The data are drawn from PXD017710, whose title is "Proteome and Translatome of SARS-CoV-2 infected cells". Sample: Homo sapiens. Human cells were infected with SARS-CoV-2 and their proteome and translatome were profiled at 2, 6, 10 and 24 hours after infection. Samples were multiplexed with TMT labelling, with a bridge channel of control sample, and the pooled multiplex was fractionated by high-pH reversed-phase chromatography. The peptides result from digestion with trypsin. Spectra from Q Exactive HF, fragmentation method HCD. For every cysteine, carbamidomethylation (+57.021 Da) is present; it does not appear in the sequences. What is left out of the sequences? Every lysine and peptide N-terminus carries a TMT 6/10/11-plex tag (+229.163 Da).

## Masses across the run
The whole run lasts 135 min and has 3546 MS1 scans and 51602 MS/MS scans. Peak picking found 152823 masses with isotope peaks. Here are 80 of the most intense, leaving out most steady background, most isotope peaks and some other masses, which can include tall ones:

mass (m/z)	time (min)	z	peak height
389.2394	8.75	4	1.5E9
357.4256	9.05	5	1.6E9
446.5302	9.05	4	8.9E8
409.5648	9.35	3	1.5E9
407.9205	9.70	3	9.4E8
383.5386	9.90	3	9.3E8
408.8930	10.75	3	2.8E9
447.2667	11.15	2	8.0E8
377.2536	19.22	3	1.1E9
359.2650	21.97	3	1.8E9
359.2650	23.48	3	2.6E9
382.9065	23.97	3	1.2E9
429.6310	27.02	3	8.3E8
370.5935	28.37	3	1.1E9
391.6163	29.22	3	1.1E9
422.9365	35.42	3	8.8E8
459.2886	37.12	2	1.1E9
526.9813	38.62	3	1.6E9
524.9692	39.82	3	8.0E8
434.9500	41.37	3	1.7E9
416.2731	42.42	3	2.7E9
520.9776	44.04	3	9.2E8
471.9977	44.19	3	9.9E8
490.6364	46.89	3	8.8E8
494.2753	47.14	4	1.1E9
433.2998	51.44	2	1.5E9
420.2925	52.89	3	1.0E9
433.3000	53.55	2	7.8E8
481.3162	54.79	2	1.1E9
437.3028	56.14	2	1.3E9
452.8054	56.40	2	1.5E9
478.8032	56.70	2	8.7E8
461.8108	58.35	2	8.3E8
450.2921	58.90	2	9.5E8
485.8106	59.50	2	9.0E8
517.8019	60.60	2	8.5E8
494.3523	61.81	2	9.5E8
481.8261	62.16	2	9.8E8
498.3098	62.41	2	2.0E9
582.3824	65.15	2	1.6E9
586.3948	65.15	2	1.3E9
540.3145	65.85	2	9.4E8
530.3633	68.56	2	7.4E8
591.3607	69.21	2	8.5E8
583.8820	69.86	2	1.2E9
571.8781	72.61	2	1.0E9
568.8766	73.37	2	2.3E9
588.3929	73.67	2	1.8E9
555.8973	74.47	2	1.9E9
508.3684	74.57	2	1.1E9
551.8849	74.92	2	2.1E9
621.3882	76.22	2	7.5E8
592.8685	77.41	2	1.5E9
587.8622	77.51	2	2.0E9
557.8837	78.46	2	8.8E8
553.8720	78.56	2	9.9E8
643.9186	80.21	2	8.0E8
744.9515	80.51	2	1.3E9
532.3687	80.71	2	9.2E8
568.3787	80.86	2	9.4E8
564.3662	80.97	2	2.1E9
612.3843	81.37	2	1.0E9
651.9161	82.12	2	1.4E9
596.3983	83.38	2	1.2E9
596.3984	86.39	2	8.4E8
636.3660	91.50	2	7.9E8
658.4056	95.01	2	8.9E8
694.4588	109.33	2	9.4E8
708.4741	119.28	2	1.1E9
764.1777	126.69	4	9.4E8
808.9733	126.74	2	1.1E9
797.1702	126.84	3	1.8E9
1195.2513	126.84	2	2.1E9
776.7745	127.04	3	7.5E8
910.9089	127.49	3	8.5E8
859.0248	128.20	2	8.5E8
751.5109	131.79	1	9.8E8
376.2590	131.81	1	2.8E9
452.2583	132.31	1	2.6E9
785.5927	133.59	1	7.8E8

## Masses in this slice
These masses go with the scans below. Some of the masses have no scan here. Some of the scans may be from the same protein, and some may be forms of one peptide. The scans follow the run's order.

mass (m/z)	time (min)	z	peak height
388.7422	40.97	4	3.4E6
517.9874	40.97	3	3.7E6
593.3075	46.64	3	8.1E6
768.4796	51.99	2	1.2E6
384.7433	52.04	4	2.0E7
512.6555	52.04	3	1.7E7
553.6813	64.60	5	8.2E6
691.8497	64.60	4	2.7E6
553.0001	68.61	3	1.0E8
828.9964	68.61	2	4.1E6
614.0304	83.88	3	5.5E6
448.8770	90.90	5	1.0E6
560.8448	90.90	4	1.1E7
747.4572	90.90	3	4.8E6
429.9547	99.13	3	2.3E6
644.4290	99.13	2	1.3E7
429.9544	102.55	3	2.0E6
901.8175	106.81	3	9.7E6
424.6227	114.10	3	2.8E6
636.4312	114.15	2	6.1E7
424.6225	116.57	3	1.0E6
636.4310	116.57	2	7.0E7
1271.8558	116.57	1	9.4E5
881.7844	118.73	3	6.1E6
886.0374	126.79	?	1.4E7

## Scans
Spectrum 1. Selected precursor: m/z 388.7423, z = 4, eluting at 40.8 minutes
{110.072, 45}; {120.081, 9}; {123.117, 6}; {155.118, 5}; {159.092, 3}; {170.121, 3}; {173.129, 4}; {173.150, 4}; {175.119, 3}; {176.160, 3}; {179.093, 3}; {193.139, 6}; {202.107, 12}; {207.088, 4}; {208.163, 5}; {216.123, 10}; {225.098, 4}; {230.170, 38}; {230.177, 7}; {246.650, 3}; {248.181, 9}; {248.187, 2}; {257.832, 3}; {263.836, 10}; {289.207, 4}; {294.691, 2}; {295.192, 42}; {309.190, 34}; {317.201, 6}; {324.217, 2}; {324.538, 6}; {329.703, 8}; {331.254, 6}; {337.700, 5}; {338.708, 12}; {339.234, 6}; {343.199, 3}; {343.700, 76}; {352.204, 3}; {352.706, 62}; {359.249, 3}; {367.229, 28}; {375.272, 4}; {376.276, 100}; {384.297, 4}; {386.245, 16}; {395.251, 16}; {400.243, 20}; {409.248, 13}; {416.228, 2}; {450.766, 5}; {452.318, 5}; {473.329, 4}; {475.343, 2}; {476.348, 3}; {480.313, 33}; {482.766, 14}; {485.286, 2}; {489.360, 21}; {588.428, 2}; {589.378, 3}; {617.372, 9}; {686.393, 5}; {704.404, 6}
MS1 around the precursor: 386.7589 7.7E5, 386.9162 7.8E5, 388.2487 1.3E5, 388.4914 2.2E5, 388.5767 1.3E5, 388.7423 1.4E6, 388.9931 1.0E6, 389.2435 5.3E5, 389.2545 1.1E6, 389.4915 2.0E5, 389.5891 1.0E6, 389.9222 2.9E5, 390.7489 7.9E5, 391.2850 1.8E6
Proposed sequence: HLHSIM(+15.99)VLK
Confidence: 99%
Source protein: Importin-5 (IPO5, O00410)
Matched peaks: 376.276 y(1), 343.700 b(4)-H2O 2+, 352.706 b(4) 2+, 110.072 imm H, 230.170 tag ion, 309.190 b(3) 2+, 480.313 b(2), 367.229 b(1), 489.360 y(2), 400.243 b(5)-H2O 2+, 482.766 b(6) 2+, 409.248 b(5) 2+, 617.372 b(3), 339.234 a(1), 704.404 b(4), 452.318 a(2), 686.393 b(4)-H2O, 207.088 int HS-H2O, 225.098 int HS, 359.249 y(1)-NH3, 589.378 a(3), 588.428 y(3)

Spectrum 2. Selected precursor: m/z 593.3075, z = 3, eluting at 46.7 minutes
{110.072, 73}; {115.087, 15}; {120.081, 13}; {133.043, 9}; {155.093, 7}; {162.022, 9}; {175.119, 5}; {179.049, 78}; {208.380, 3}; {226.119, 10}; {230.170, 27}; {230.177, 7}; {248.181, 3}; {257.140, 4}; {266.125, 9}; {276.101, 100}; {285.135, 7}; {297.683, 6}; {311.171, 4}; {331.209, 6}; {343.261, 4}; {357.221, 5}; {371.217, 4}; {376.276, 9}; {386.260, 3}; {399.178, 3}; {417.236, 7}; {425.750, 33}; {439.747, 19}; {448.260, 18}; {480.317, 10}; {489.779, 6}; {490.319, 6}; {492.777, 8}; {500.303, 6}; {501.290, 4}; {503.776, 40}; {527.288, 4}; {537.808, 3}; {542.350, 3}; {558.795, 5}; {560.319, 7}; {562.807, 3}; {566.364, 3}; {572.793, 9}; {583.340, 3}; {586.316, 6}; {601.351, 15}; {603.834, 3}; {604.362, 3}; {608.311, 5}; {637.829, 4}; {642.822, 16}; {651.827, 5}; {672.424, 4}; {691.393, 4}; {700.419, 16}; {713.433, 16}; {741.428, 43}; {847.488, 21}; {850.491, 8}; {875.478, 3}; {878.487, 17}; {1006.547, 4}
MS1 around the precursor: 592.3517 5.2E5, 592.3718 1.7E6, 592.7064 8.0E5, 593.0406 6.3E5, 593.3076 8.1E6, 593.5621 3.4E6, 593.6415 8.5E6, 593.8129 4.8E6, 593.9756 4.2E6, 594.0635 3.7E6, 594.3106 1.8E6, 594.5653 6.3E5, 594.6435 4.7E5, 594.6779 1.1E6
Proposed sequence: LHNFHQLSAPQPC
Confidence: 99%
Source protein: Protein arginine N-methyltransferase 5 (PRMT5, O14744)
Matched peaks: 276.101 y(2), 179.049 y(1), 110.072 imm H, 741.428 b(4), 503.776 b(6) 2+, 230.170 tag ion, 439.747 b(5) 2+, 878.487 b(5), 713.433 a(4), 120.081 imm F, 226.119 int PQ, 480.317 b(2), 133.043 imm C(cam), 266.125 int HQ, 850.491 a(5), 560.319 b(7) 2+, 285.135 int FH, 297.683 b(3) 2+, 1006.547 b(6), 371.217 b(4) 2+, 257.140 int FH-CO, 566.364 a(3), 399.178 int HNF, 603.834 b(8) 2+

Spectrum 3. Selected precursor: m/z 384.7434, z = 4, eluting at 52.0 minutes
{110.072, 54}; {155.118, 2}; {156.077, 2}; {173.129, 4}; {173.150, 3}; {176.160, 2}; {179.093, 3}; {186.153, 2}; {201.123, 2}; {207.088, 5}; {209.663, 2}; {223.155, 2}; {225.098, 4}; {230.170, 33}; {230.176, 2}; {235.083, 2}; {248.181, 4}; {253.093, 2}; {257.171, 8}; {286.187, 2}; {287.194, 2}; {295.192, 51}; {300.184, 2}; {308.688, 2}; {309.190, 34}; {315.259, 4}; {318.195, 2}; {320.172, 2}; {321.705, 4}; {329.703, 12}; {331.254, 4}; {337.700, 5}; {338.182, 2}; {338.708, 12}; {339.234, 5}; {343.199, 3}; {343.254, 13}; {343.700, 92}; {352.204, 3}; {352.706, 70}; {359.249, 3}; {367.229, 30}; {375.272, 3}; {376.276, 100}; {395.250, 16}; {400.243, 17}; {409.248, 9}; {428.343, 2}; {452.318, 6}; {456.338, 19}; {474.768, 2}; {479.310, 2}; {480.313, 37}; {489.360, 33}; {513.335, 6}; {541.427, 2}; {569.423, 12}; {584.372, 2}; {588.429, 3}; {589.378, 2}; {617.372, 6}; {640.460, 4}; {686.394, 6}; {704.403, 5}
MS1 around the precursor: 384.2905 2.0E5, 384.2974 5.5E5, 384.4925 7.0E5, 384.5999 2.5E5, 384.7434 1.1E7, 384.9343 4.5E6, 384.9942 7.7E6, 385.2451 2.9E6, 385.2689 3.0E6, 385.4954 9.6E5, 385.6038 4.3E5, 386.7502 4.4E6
Compared with scan 1, this peptide measures about 16.00 Da lighter. The peaks in common include that scan's b(3), b(3) 2+, b(4), b(4) 2+, b(5) 2+, y(1), y(2) and y(3). Shifted by that mass, divided by the ion's charge: scan 1's b(6) 2+ to 474.768.
Proposed sequence: HLHSIMVLK
Confidence: 99%
Source protein: Importin-5 (IPO5, O00410)
Matched peaks: 376.276 y(1), 343.700 b(4)-H2O 2+, 352.706 b(4) 2+, 110.072 imm H, 480.313 b(2), 309.190 b(3) 2+, 489.360 y(2), 230.170 tag ion, 367.229 b(1), 400.243 b(5)-H2O 2+, 409.248 b(5) 2+, 617.372 b(3), 452.318 a(2), 686.394 b(4)-H2O, 704.403 b(4), 339.234 a(1), 207.088 int HS-H2O, 225.098 int HS, 173.129 int SI-CO, 359.249 y(1)-NH3, 588.429 y(3), 589.378 a(3), 338.182 int LHS, 300.184 b(3)-H2O 2+, 201.123 int SI, 474.768 b(6) 2+, 320.172 int LHS-H2O

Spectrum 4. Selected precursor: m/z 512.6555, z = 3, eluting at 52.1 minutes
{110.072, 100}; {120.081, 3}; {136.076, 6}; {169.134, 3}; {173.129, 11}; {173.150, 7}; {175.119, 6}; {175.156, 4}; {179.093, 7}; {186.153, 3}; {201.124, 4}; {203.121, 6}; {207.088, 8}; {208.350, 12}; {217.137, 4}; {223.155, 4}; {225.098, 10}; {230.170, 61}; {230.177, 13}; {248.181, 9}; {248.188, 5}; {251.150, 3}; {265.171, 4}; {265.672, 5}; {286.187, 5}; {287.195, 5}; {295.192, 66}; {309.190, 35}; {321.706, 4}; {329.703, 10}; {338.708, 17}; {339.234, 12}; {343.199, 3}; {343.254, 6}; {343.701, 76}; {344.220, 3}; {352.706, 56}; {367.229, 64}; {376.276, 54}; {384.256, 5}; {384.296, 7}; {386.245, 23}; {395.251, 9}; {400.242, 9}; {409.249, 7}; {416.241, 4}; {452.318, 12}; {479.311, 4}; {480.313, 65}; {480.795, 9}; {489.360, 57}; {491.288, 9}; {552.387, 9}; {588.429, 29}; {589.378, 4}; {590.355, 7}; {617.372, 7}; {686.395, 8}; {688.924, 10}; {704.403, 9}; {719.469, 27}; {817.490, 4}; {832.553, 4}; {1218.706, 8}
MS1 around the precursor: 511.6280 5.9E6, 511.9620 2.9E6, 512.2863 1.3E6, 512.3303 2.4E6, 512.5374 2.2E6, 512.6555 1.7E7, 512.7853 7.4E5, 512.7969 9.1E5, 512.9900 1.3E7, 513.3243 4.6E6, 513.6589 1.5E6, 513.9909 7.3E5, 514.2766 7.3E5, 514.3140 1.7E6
The same neutral mass as scan 3, at another charge and at about the same time. The peaks in common include that scan's b(3), b(3) 2+, b(4), b(4) 2+, b(5) 2+, y(1), y(2) and y(3).
Proposed sequence: HLHSIMVLK
Confidence: 99%
Source protein: Importin-5 (IPO5, O00410)
Matched peaks: 110.072 imm H, 343.701 b(4)-H2O 2+, 480.313 b(2), 367.229 b(1), 230.170 tag ion, 489.360 y(2), 352.706 b(4) 2+, 376.276 y(1), 309.190 b(3) 2+, 588.429 y(3), 719.469 y(4), 452.318 a(2), 339.234 a(1), 173.129 int SI-CO, 225.098 int HS, 704.403 b(4), 400.242 b(5)-H2O 2+, 686.395 b(4)-H2O, 207.088 int HS-H2O, 617.372 b(3), 409.249 b(5) 2+, 223.155 int LH-CO, 817.490 b(5), 589.378 a(3), 832.553 y(5), 201.124 int SI, 251.150 int LH

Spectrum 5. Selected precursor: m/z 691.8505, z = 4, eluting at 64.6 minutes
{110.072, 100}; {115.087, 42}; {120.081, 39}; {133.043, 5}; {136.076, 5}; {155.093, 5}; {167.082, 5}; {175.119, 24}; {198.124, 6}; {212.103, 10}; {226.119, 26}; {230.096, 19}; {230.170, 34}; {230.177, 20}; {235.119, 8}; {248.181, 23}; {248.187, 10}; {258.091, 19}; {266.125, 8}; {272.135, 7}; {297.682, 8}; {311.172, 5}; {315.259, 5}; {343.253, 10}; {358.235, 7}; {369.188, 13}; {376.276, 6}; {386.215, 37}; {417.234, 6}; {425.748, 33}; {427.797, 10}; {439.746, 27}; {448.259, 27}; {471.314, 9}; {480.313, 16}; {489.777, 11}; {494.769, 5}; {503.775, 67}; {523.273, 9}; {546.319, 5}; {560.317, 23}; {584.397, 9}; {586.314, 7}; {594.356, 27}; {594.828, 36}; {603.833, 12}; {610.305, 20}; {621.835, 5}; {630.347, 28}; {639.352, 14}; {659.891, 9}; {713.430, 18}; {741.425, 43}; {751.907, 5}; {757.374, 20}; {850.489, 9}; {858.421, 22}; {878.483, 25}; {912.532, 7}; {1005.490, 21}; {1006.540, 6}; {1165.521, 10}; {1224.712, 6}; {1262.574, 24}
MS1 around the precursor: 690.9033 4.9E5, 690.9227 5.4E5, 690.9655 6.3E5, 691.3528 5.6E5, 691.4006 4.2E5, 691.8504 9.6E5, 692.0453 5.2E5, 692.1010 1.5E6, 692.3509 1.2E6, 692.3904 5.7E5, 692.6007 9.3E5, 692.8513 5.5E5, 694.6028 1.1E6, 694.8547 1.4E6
Against scan 2, this peptide measures about 986.47 Da heavier. The peaks in common include scan 2's b(3) 2+, b(4), b(5), b(5) 2+, b(6), b(6) 2+, b(7) 2+ and b(8) 2+. Shifted by that mass: that scan's y(1) to 1165.521 (y(9) here), y(2) to 1262.574 (y(10) here).
Proposed sequence: LHNFHQLSAPQPCFTFSHPNR
Confidence: 99%
Source protein: Protein arginine N-methyltransferase 5 (PRMT5, O14744)
Matched peaks: 110.072 imm H, 503.775 b(6) 2+, 741.425 b(4), 120.081 imm F, 386.215 y(3), 594.828 b(8)-H2O 2+, 230.170 tag ion, 630.347 b(9)-H2O 2+, 594.356 b(3), 439.746 b(5) 2+, 226.119 int PQ, 878.483 b(5), 175.119 y(1), 1262.574 y(10), 560.317 b(7) 2+, 858.421 y(7), 1005.490 y(8), 757.374 y(6), 610.305 y(5), 258.091 int PC, 230.096 int PC-CO, 713.430 a(4), 480.313 b(2), 639.352 b(9) 2+, 369.188 y(3)-NH3, 603.833 b(8) 2+, 343.253 b(1), 1165.521 y(9), 212.103 int PN, 523.273 y(4), 850.489 a(5), 297.682 b(3) 2+, 266.125 int HQ, 235.119 int HP, 272.135 y(2)-NH3, 1006.540 b(6), 198.124 int PQ-CO, 315.259 a(1), 494.769 b(6)-H2O 2+, 133.043 imm C(cam), 751.907 b(11) 2+

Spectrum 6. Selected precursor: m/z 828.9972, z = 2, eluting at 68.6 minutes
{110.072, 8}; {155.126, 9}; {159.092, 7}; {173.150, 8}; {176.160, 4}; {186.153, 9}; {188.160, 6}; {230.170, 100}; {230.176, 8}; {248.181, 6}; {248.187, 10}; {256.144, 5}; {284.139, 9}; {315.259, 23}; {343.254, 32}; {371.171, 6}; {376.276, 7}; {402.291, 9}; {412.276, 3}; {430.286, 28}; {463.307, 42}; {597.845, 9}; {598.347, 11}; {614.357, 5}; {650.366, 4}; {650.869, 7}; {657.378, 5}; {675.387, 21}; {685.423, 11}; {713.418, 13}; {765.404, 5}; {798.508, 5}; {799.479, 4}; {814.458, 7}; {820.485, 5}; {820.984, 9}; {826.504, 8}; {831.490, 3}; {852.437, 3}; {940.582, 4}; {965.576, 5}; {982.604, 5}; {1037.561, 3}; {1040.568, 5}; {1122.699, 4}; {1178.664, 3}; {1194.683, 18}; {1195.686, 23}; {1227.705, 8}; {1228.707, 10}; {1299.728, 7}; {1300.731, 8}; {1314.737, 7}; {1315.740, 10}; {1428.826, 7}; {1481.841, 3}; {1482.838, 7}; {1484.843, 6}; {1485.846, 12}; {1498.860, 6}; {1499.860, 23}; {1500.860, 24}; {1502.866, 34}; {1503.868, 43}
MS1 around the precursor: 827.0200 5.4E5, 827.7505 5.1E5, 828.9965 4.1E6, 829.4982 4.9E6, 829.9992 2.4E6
Proposed sequence: LSPWIRPDSK
Confidence: 99%
Source protein: Protein arginine N-methyltransferase 5 (PRMT5, O14744)
Matched peaks: 230.170 tag ion, 463.307 y(2), 343.254 b(1), 430.286 b(2), 1195.686 b(8) M+1, 315.259 a(1), 675.387 y(4), 1194.683 b(8), 713.418 b(4), 598.347 b(8) 2+ M+1, 685.423 a(4), 1228.707 y(8) M+1, 1315.740 y(9) M+1, 820.984 precursor-NH3 2+ M+1, 402.291 a(2), 597.845 b(8) 2+, 1227.705 y(8), 826.504 b(5), 159.092 imm W, 1314.737 y(9), 376.276 y(1), 814.458 y(5)-NH3, 371.171 int SPW, 820.485 precursor-NH3 2+, 982.604 b(6), 765.404 int PWIRPD, 657.378 y(4)-H2O, 614.357 y(8) 2+, 965.576 b(6)-NH3, 798.508 a(5), 412.276 b(2)-H2O, 831.490 y(5)

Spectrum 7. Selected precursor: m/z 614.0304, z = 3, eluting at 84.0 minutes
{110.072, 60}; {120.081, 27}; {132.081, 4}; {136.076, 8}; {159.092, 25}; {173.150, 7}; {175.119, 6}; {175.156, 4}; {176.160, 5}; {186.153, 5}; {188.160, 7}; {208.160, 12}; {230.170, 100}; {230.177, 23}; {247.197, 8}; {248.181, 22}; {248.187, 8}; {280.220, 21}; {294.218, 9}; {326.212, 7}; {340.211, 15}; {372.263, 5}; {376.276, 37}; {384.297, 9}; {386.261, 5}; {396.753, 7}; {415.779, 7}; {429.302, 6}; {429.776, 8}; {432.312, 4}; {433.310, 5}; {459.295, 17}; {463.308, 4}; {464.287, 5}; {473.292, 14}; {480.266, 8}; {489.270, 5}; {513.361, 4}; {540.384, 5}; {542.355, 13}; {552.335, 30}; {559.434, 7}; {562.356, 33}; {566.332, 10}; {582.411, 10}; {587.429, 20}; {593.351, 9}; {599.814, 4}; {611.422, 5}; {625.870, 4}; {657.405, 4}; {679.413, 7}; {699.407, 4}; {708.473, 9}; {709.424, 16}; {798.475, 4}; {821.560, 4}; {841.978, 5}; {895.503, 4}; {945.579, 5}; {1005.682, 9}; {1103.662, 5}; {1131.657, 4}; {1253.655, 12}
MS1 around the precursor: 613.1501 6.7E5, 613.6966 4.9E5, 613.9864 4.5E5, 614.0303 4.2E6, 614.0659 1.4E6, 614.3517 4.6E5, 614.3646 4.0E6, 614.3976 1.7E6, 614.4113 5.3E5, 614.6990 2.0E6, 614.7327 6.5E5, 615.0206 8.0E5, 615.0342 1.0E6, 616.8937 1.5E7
Proposed sequence: KPSSSWFWK
Confidence: 99%
Source protein: Gasdermin-D (GSDMD, P57764)
Matched peaks: 230.170 tag ion, 376.276 y(1), 562.356 y(2), 120.081 imm F, 159.092 imm W, 587.429 b(1), 709.424 y(3), 473.292 b(5) 2+, 1253.655 y(8), 566.332 b(6) 2+, 294.218 b(1) 2+, 429.776 b(4) 2+, 559.434 a(1), 386.261 b(3) 2+, 945.579 b(5), 464.287 b(5)-H2O 2+, 1103.662 a(6), 895.503 y(4), 1131.657 b(6)

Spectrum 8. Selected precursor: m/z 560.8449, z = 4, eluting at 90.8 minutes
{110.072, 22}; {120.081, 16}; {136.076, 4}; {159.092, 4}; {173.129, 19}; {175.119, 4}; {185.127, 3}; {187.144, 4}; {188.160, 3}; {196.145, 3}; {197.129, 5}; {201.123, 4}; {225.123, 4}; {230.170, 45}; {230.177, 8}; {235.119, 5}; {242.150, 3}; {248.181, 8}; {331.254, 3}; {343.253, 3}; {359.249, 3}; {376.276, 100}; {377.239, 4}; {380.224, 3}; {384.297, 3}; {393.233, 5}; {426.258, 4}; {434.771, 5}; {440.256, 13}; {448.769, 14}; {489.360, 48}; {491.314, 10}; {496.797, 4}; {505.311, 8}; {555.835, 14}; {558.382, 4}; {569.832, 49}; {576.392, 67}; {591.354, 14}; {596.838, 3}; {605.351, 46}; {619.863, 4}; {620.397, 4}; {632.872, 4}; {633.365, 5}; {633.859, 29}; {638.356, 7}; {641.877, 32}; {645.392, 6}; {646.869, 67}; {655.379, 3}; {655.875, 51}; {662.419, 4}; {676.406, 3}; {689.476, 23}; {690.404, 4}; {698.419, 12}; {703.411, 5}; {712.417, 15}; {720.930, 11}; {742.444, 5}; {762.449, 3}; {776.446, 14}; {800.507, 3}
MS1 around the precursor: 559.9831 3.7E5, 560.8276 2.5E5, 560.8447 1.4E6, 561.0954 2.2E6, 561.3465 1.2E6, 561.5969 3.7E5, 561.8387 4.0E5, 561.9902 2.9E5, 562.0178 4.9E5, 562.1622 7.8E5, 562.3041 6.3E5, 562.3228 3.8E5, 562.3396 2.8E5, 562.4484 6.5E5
Proposed sequence: YLRPHLEATLQLSLK
Confidence: 99%
Source protein: Importin-5 (IPO5, O00410)
Matched peaks: 376.276 y(1), 646.869 b(9)-H2O 2+, 576.392 y(3), 655.875 b(9) 2+, 569.832 b(7) 2+, 489.360 y(2), 605.351 b(8) 2+, 230.170 tag ion, 689.476 y(4), 110.072 imm H, 173.129 int LS-CO, 712.417 b(10) 2+, 776.446 b(11) 2+, 448.769 b(5) 2+, 440.256 b(5)-NH3 2+, 505.311 b(6) 2+, 645.392 b(3)-NH3, 703.411 b(10)-H2O 2+, 393.233 b(1), 235.119 int PH, 742.444 b(4)-NH3, 662.419 b(3), 201.123 int LS, 558.382 y(3)-H2O, 496.797 b(6)-NH3 2+, 136.076 imm Y, 596.838 b(8)-NH3 2+, 800.507 y(5)-NH3, 380.224 b(7) 3+, 242.150 int LQ, 359.249 y(1)-NH3

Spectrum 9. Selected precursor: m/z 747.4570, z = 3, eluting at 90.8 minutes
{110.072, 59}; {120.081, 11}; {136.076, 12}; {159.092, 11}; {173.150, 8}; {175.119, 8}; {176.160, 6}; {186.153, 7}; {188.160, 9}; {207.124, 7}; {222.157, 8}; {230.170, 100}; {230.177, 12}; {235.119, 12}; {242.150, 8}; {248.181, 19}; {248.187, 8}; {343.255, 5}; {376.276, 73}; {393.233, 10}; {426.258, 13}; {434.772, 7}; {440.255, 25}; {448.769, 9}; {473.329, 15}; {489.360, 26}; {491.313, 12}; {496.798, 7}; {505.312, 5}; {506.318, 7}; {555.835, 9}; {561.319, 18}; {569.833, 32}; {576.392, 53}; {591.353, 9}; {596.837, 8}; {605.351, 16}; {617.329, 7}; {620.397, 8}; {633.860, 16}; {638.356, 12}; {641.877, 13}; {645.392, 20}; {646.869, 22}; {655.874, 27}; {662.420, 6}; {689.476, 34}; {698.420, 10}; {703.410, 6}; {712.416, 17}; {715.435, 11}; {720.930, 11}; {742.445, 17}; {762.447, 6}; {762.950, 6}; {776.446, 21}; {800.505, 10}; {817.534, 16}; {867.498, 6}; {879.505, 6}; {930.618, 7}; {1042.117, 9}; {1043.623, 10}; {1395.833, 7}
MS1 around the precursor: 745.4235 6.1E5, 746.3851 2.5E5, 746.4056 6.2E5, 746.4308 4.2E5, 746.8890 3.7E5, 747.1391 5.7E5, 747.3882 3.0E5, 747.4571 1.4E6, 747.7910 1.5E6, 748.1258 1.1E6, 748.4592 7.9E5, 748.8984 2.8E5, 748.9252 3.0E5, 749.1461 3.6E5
The same neutral mass as scan 8, at another charge and at about the same time. Recurring here: scan 8's b(8) 2+, b(9) 2+, b(10) 2+, b(11) 2+, y(1), y(2), y(3) and y(4).
Proposed sequence: YLRPHLEATLQLSLK
Confidence: 99%
Source protein: Importin-5 (IPO5, O00410)
Matched peaks: 230.170 tag ion, 376.276 y(1), 110.072 imm H, 576.392 y(3), 689.476 y(4), 569.833 b(7) 2+, 655.874 b(9) 2+, 489.360 y(2), 440.255 b(5)-NH3 2+, 646.869 b(9)-H2O 2+, 776.446 b(11) 2+, 645.392 b(3)-NH3, 561.319 b(7)-NH3 2+, 712.416 b(10) 2+, 742.445 b(4)-NH3, 605.351 b(8) 2+, 817.534 y(5), 136.076 imm Y, 235.119 int PH, 800.505 y(5)-NH3, 393.233 b(1), 448.769 b(5) 2+, 242.150 int LQ, 596.837 b(8)-NH3 2+, 930.618 y(6), 207.124 int PH-CO, 496.798 b(6)-NH3 2+, 506.318 b(2), 867.498 b(13)-H2O 2+, 703.410 b(10)-H2O 2+, 662.420 b(3), 879.505 b(5)-NH3, 505.312 b(6) 2+

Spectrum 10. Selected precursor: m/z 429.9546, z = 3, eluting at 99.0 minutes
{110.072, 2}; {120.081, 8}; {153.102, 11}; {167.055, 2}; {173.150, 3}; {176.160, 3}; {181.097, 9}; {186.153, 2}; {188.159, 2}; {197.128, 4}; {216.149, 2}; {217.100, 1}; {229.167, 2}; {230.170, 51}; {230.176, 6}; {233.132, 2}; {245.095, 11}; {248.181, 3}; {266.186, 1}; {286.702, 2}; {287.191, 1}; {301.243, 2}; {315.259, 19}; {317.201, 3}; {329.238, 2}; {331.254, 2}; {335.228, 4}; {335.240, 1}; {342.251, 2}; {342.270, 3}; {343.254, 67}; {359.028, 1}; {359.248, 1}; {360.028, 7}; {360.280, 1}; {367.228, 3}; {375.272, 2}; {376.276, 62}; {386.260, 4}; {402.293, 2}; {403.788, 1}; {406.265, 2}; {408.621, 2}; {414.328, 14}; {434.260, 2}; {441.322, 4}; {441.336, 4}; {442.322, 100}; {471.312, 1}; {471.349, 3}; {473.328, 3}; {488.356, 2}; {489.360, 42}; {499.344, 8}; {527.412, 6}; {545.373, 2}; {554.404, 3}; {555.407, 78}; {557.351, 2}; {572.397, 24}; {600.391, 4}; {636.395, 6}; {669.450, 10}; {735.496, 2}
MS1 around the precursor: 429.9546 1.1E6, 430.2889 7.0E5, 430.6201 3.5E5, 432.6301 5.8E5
Proposed sequence: LVLPM(+15.99)IK
Confidence: 99%
Source protein: Importin-5 (IPO5, O00410)
Matched peaks: 442.322 b(2), 555.407 b(3), 343.254 b(1), 376.276 y(1), 230.170 tag ion, 489.360 y(2), 572.397 y(3)-CH4SO, 315.259 a(1), 414.328 a(2), 245.095 int PM(+15.99), 669.450 y(4)-CH4SO, 527.412 a(3), 636.395 y(3), 335.228 y(4)-CH4SO 2+, 471.349 y(2)-H2O, 367.228 y(4) 2+, 735.496 b(5)-CH4SO, 408.621 precursor-CH4SO 3+, 217.100 int PM(+15.99)-CO, 359.248 y(1)-NH3

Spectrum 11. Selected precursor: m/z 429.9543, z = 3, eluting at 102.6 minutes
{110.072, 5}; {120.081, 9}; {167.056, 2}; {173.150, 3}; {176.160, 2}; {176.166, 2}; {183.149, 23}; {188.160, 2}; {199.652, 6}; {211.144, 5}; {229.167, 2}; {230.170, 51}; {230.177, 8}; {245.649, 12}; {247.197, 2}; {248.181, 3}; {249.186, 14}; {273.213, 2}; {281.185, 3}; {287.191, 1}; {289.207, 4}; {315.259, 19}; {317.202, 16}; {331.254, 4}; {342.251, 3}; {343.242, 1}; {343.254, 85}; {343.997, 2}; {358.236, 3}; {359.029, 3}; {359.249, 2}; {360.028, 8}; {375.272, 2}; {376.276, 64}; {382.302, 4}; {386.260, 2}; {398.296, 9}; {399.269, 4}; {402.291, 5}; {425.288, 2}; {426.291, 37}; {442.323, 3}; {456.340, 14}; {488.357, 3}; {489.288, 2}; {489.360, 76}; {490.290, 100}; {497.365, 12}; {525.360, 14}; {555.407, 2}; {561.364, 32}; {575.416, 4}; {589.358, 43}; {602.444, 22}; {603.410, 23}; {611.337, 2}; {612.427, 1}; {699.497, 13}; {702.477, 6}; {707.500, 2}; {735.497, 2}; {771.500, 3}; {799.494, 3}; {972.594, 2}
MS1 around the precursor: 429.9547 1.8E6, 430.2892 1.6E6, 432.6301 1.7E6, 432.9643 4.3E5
Proposed sequence: LM(+15.99)VPLLK
Confidence: 99%
Source protein: Importin-5 (IPO5, O00410) (or a close relative)
Matched peaks: 490.290 b(2), 343.254 b(1), 489.360 y(2), 376.276 y(1), 230.170 tag ion, 589.358 b(3), 426.291 b(2)-CH4SO, 561.364 a(3), 183.149 int PL-CO, 602.444 y(3), 315.259 a(1), 525.360 b(3)-CH4SO, 699.497 y(4), 211.144 int PL, 799.494 b(5), 771.500 a(5), 359.249 y(1)-NH3, 735.497 b(5)-CH4SO

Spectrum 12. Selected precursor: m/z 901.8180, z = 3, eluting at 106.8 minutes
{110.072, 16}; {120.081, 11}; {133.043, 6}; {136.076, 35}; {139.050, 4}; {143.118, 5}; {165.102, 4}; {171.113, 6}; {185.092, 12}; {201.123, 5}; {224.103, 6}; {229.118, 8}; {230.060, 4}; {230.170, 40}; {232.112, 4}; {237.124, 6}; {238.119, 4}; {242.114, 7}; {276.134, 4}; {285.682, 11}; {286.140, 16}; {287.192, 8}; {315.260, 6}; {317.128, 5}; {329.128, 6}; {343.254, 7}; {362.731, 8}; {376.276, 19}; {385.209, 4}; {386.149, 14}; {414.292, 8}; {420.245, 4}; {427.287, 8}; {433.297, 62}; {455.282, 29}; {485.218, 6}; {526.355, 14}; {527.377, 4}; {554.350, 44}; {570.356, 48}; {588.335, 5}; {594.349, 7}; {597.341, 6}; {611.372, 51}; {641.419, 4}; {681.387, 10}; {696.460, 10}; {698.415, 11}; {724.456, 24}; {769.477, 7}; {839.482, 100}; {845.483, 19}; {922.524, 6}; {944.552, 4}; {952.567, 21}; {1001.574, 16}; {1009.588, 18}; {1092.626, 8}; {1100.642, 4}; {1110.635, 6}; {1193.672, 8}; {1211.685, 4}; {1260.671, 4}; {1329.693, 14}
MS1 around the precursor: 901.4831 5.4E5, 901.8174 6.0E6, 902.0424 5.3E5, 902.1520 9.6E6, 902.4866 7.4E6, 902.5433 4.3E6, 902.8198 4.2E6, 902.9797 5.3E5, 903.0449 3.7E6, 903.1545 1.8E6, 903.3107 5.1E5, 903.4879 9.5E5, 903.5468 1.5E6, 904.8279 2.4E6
Proposed sequence: unassigned
Part of the spectrum fits: LALNQISQISMK, charge 2, m/z 902.54; its peaks: 376.276 y(1), 414.292 b(2), 527.377 b(3), 594.349 y(3), 641.419 b(4), 769.477 b(5), 922.524 y(6)

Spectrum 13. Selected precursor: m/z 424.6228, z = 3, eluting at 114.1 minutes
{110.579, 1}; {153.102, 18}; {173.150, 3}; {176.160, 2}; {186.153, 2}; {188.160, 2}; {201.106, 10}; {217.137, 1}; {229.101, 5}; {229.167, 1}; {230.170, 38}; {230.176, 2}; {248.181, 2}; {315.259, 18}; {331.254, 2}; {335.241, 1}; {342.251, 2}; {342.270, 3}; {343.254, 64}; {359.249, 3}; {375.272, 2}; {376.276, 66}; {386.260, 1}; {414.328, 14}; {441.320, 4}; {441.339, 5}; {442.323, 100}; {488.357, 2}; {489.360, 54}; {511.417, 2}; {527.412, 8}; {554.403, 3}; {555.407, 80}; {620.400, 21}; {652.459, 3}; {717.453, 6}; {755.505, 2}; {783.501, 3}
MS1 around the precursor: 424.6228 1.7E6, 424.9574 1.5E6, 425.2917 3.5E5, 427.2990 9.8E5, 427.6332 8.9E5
Against scan 10, this peptide measures about 16.00 Da lighter. Recurring here: scan 10's b(1), b(2), b(3), y(1) and y(2). Shifted by that mass: scan 10's y(3) to 620.400.
Proposed sequence: LVLPMIK
Confidence: 99%
Source protein: Importin-5 (IPO5, O00410)
Matched peaks: 442.323 b(2), 555.407 b(3), 376.276 y(1), 343.254 b(1), 489.360 y(2), 230.170 tag ion, 620.400 y(3), 315.259 a(1), 414.328 a(2), 201.106 int PM-CO, 527.412 a(3), 717.453 y(4), 229.101 int PM, 652.459 b(4), 783.501 b(5), 359.249 y(1)-NH3, 755.505 a(5)

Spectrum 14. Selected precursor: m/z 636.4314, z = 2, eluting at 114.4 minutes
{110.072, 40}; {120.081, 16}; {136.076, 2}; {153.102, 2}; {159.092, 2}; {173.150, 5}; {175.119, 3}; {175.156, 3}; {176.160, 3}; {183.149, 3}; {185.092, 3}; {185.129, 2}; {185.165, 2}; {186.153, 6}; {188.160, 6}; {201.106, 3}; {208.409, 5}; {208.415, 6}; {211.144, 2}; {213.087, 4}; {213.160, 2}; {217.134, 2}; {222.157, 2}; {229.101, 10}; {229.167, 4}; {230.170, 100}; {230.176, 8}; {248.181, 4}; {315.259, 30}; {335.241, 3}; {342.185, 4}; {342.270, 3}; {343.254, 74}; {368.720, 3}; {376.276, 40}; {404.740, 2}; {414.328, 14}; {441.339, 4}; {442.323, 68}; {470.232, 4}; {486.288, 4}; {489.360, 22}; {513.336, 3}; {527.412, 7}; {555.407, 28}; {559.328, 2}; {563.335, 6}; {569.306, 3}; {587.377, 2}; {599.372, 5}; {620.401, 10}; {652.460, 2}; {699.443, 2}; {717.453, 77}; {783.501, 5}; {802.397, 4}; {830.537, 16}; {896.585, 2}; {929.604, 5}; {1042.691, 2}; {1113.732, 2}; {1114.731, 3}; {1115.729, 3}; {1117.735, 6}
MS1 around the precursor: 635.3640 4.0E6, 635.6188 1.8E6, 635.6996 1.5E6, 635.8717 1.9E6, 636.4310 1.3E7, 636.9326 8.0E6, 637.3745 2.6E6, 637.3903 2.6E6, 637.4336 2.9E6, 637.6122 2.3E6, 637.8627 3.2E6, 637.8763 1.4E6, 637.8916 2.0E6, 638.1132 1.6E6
Same neutral mass as scan 13, at another charge and at about the same time. Recurring here: scan 13's b(2), b(3), b(4), b(5), y(1), y(2), y(3) and y(4).
Proposed sequence: LVLPMIK
Confidence: 99%
Source protein: Importin-5 (IPO5, O00410)
Matched peaks: 230.170 tag ion, 717.453 y(4), 343.254 b(1), 442.323 b(2), 376.276 y(1), 315.259 a(1), 555.407 b(3), 489.360 y(2), 830.537 y(5), 414.328 a(2), 229.101 int PM, 620.401 y(3), 527.412 a(3), 783.501 b(5), 929.604 y(6), 342.185 int LPM, 201.106 int PM-CO, 183.149 int LP-CO, 652.460 b(4), 211.144 int LP, 896.585 b(6), 699.443 y(4)-H2O, 185.165 int VL-CO, 213.160 int VL

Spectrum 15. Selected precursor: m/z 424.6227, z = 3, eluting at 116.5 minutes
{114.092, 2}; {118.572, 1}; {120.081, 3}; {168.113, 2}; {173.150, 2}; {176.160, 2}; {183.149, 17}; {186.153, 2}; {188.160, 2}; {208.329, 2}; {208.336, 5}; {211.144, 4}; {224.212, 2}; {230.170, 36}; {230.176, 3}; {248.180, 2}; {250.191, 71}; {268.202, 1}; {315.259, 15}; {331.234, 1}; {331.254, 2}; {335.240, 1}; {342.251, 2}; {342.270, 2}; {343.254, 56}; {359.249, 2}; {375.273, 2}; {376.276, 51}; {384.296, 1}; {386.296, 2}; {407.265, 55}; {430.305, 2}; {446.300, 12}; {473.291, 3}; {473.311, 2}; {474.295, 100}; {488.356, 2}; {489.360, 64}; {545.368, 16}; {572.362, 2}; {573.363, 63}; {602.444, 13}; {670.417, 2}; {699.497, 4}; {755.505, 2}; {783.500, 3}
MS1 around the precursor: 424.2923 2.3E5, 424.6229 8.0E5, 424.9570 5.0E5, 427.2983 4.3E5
Against scan 11, the neutral mass is about 15.99 Da lighter. The peaks in common include scan 11's b(1), y(1), y(2), y(3) and y(4). Moved by the same mass: that scan's b(2) to 474.295, b(3) to 573.363, b(5) to 783.500.
Proposed sequence: LMVPLLK
Confidence: 99%
Source protein: Importin-5 (IPO5, O00410) (or a close relative)
Matched peaks: 474.295 b(2), 489.360 y(2), 573.363 b(3), 343.254 b(1), 376.276 y(1), 230.170 tag ion, 183.149 int PL-CO, 545.368 a(3), 315.259 a(1), 602.444 y(3), 446.300 a(2), 211.144 int PL, 699.497 y(4), 783.500 b(5), 755.505 a(5), 670.417 b(4), 359.249 y(1)-NH3

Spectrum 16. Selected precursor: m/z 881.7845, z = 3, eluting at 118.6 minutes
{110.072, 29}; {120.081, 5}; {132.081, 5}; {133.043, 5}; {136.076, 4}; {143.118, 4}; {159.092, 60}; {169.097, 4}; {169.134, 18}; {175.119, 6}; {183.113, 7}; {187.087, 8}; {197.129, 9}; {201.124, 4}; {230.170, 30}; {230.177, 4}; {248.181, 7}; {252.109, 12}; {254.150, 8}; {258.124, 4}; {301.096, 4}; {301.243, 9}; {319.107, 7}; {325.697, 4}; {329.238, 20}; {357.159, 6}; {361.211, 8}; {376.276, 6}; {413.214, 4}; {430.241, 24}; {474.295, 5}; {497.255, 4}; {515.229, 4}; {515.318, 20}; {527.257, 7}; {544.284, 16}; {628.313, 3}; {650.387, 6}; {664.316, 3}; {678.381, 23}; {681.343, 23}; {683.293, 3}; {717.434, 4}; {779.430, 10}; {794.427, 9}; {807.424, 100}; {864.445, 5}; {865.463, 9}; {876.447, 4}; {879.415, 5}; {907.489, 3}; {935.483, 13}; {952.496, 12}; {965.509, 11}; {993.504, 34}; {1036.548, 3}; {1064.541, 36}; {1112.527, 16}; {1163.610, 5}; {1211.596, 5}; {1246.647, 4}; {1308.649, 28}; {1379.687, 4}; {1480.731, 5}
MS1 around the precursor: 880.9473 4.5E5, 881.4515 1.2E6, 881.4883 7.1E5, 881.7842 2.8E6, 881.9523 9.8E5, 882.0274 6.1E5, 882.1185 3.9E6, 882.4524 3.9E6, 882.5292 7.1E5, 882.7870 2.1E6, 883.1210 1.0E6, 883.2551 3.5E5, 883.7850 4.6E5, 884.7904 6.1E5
Proposed sequence: VWYEWAVTAPVCSAIHNPTGR
Confidence: 99%
Source protein: Protein arginine N-methyltransferase 5 (PRMT5, O14744)
Matched peaks: 807.424 b(4), 159.092 imm W, 1064.541 b(6), 993.504 b(5), 230.170 tag ion, 110.072 imm H, 1308.649 y(12), 430.241 y(4), 678.381 b(3), 681.343 y(6), 329.238 b(1), 515.318 b(2), 169.134 int PV-CO, 1112.527 y(10), 544.284 y(5), 952.496 y(9), 252.109 int HN, 965.509 a(5), 779.430 a(4), 794.427 y(7), 865.463 y(8), 301.243 a(1), 197.129 int PV, 183.113 int VT-H2O, 527.257 y(5)-NH3, 319.107 int CSA, 650.387 a(3), 175.119 y(1), 357.159 int PVC, 1480.731 y(14), 1211.596 y(11), 1163.610 b(7), 133.043 imm C(cam), 1246.647 b(8)-H2O, 169.097 int AP, 413.214 y(4)-NH3, 258.124 int WA, 1379.687 y(13), 201.124 int VT, 301.096 int CSA-H2O, 136.076 imm Y, 515.229 int PVCSA, 664.316 y(6)-NH3, 1036.548 a(6), 628.313 int PVCSAI

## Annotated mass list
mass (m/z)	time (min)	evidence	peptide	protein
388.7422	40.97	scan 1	HLHSIM(+15.99)VLK	IPO5
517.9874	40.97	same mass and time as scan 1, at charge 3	HLHSIM(+15.99)VLK	IPO5
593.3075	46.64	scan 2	LHNFHQLSAPQPC	PRMT5
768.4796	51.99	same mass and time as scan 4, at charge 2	HLHSIMVLK	IPO5
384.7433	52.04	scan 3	HLHSIMVLK	IPO5
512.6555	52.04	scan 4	HLHSIMVLK	IPO5
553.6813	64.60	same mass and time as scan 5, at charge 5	LHNFHQLSAPQPCFTFSHPNR	PRMT5
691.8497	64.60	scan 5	LHNFHQLSAPQPCFTFSHPNR	PRMT5
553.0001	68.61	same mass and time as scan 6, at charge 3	LSPWIRPDSK	PRMT5
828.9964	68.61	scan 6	LSPWIRPDSK	PRMT5
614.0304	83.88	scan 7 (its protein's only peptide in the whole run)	KPSSSWFWK	GSDMD (rests on one peptide)
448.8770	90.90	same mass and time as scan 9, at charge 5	YLRPHLEATLQLSLK	IPO5
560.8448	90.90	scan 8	YLRPHLEATLQLSLK	IPO5
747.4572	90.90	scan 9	YLRPHLEATLQLSLK	IPO5
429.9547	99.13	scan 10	LVLPM(+15.99)IK	IPO5
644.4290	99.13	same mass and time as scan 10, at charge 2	LVLPM(+15.99)IK	IPO5
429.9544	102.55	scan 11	LM(+15.99)VPLLK	IPO5 (or a close relative)
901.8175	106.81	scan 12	unknown	-
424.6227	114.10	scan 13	LVLPMIK	IPO5
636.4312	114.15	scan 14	LVLPMIK	IPO5
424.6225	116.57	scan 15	LMVPLLK	IPO5 (or a close relative)
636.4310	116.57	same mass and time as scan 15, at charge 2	LMVPLLK	IPO5 (or a close relative)
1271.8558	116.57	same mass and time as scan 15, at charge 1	LMVPLLK	IPO5 (or a close relative)
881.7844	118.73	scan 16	VWYEWAVTAPVCSAIHNPTGR	PRMT5
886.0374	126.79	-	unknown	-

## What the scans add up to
- Scans 1, 3, 4, 8, 9, 10, 11, 13, 14 and 15: 4 peptides of Importin-5 (IPO5, O00410). These scans cover residues 250-264, 354-360, 488-496 and 706-712 of its 1097 residues. 1 of the peptides could also come from a close relative.
- Scans 2, 5, 6 and 16: 4 peptides of Protein arginine N-methyltransferase 5 (PRMT5, O14744). These scans cover residues 86-95, 506-526 and 611-631 of its 637 residues.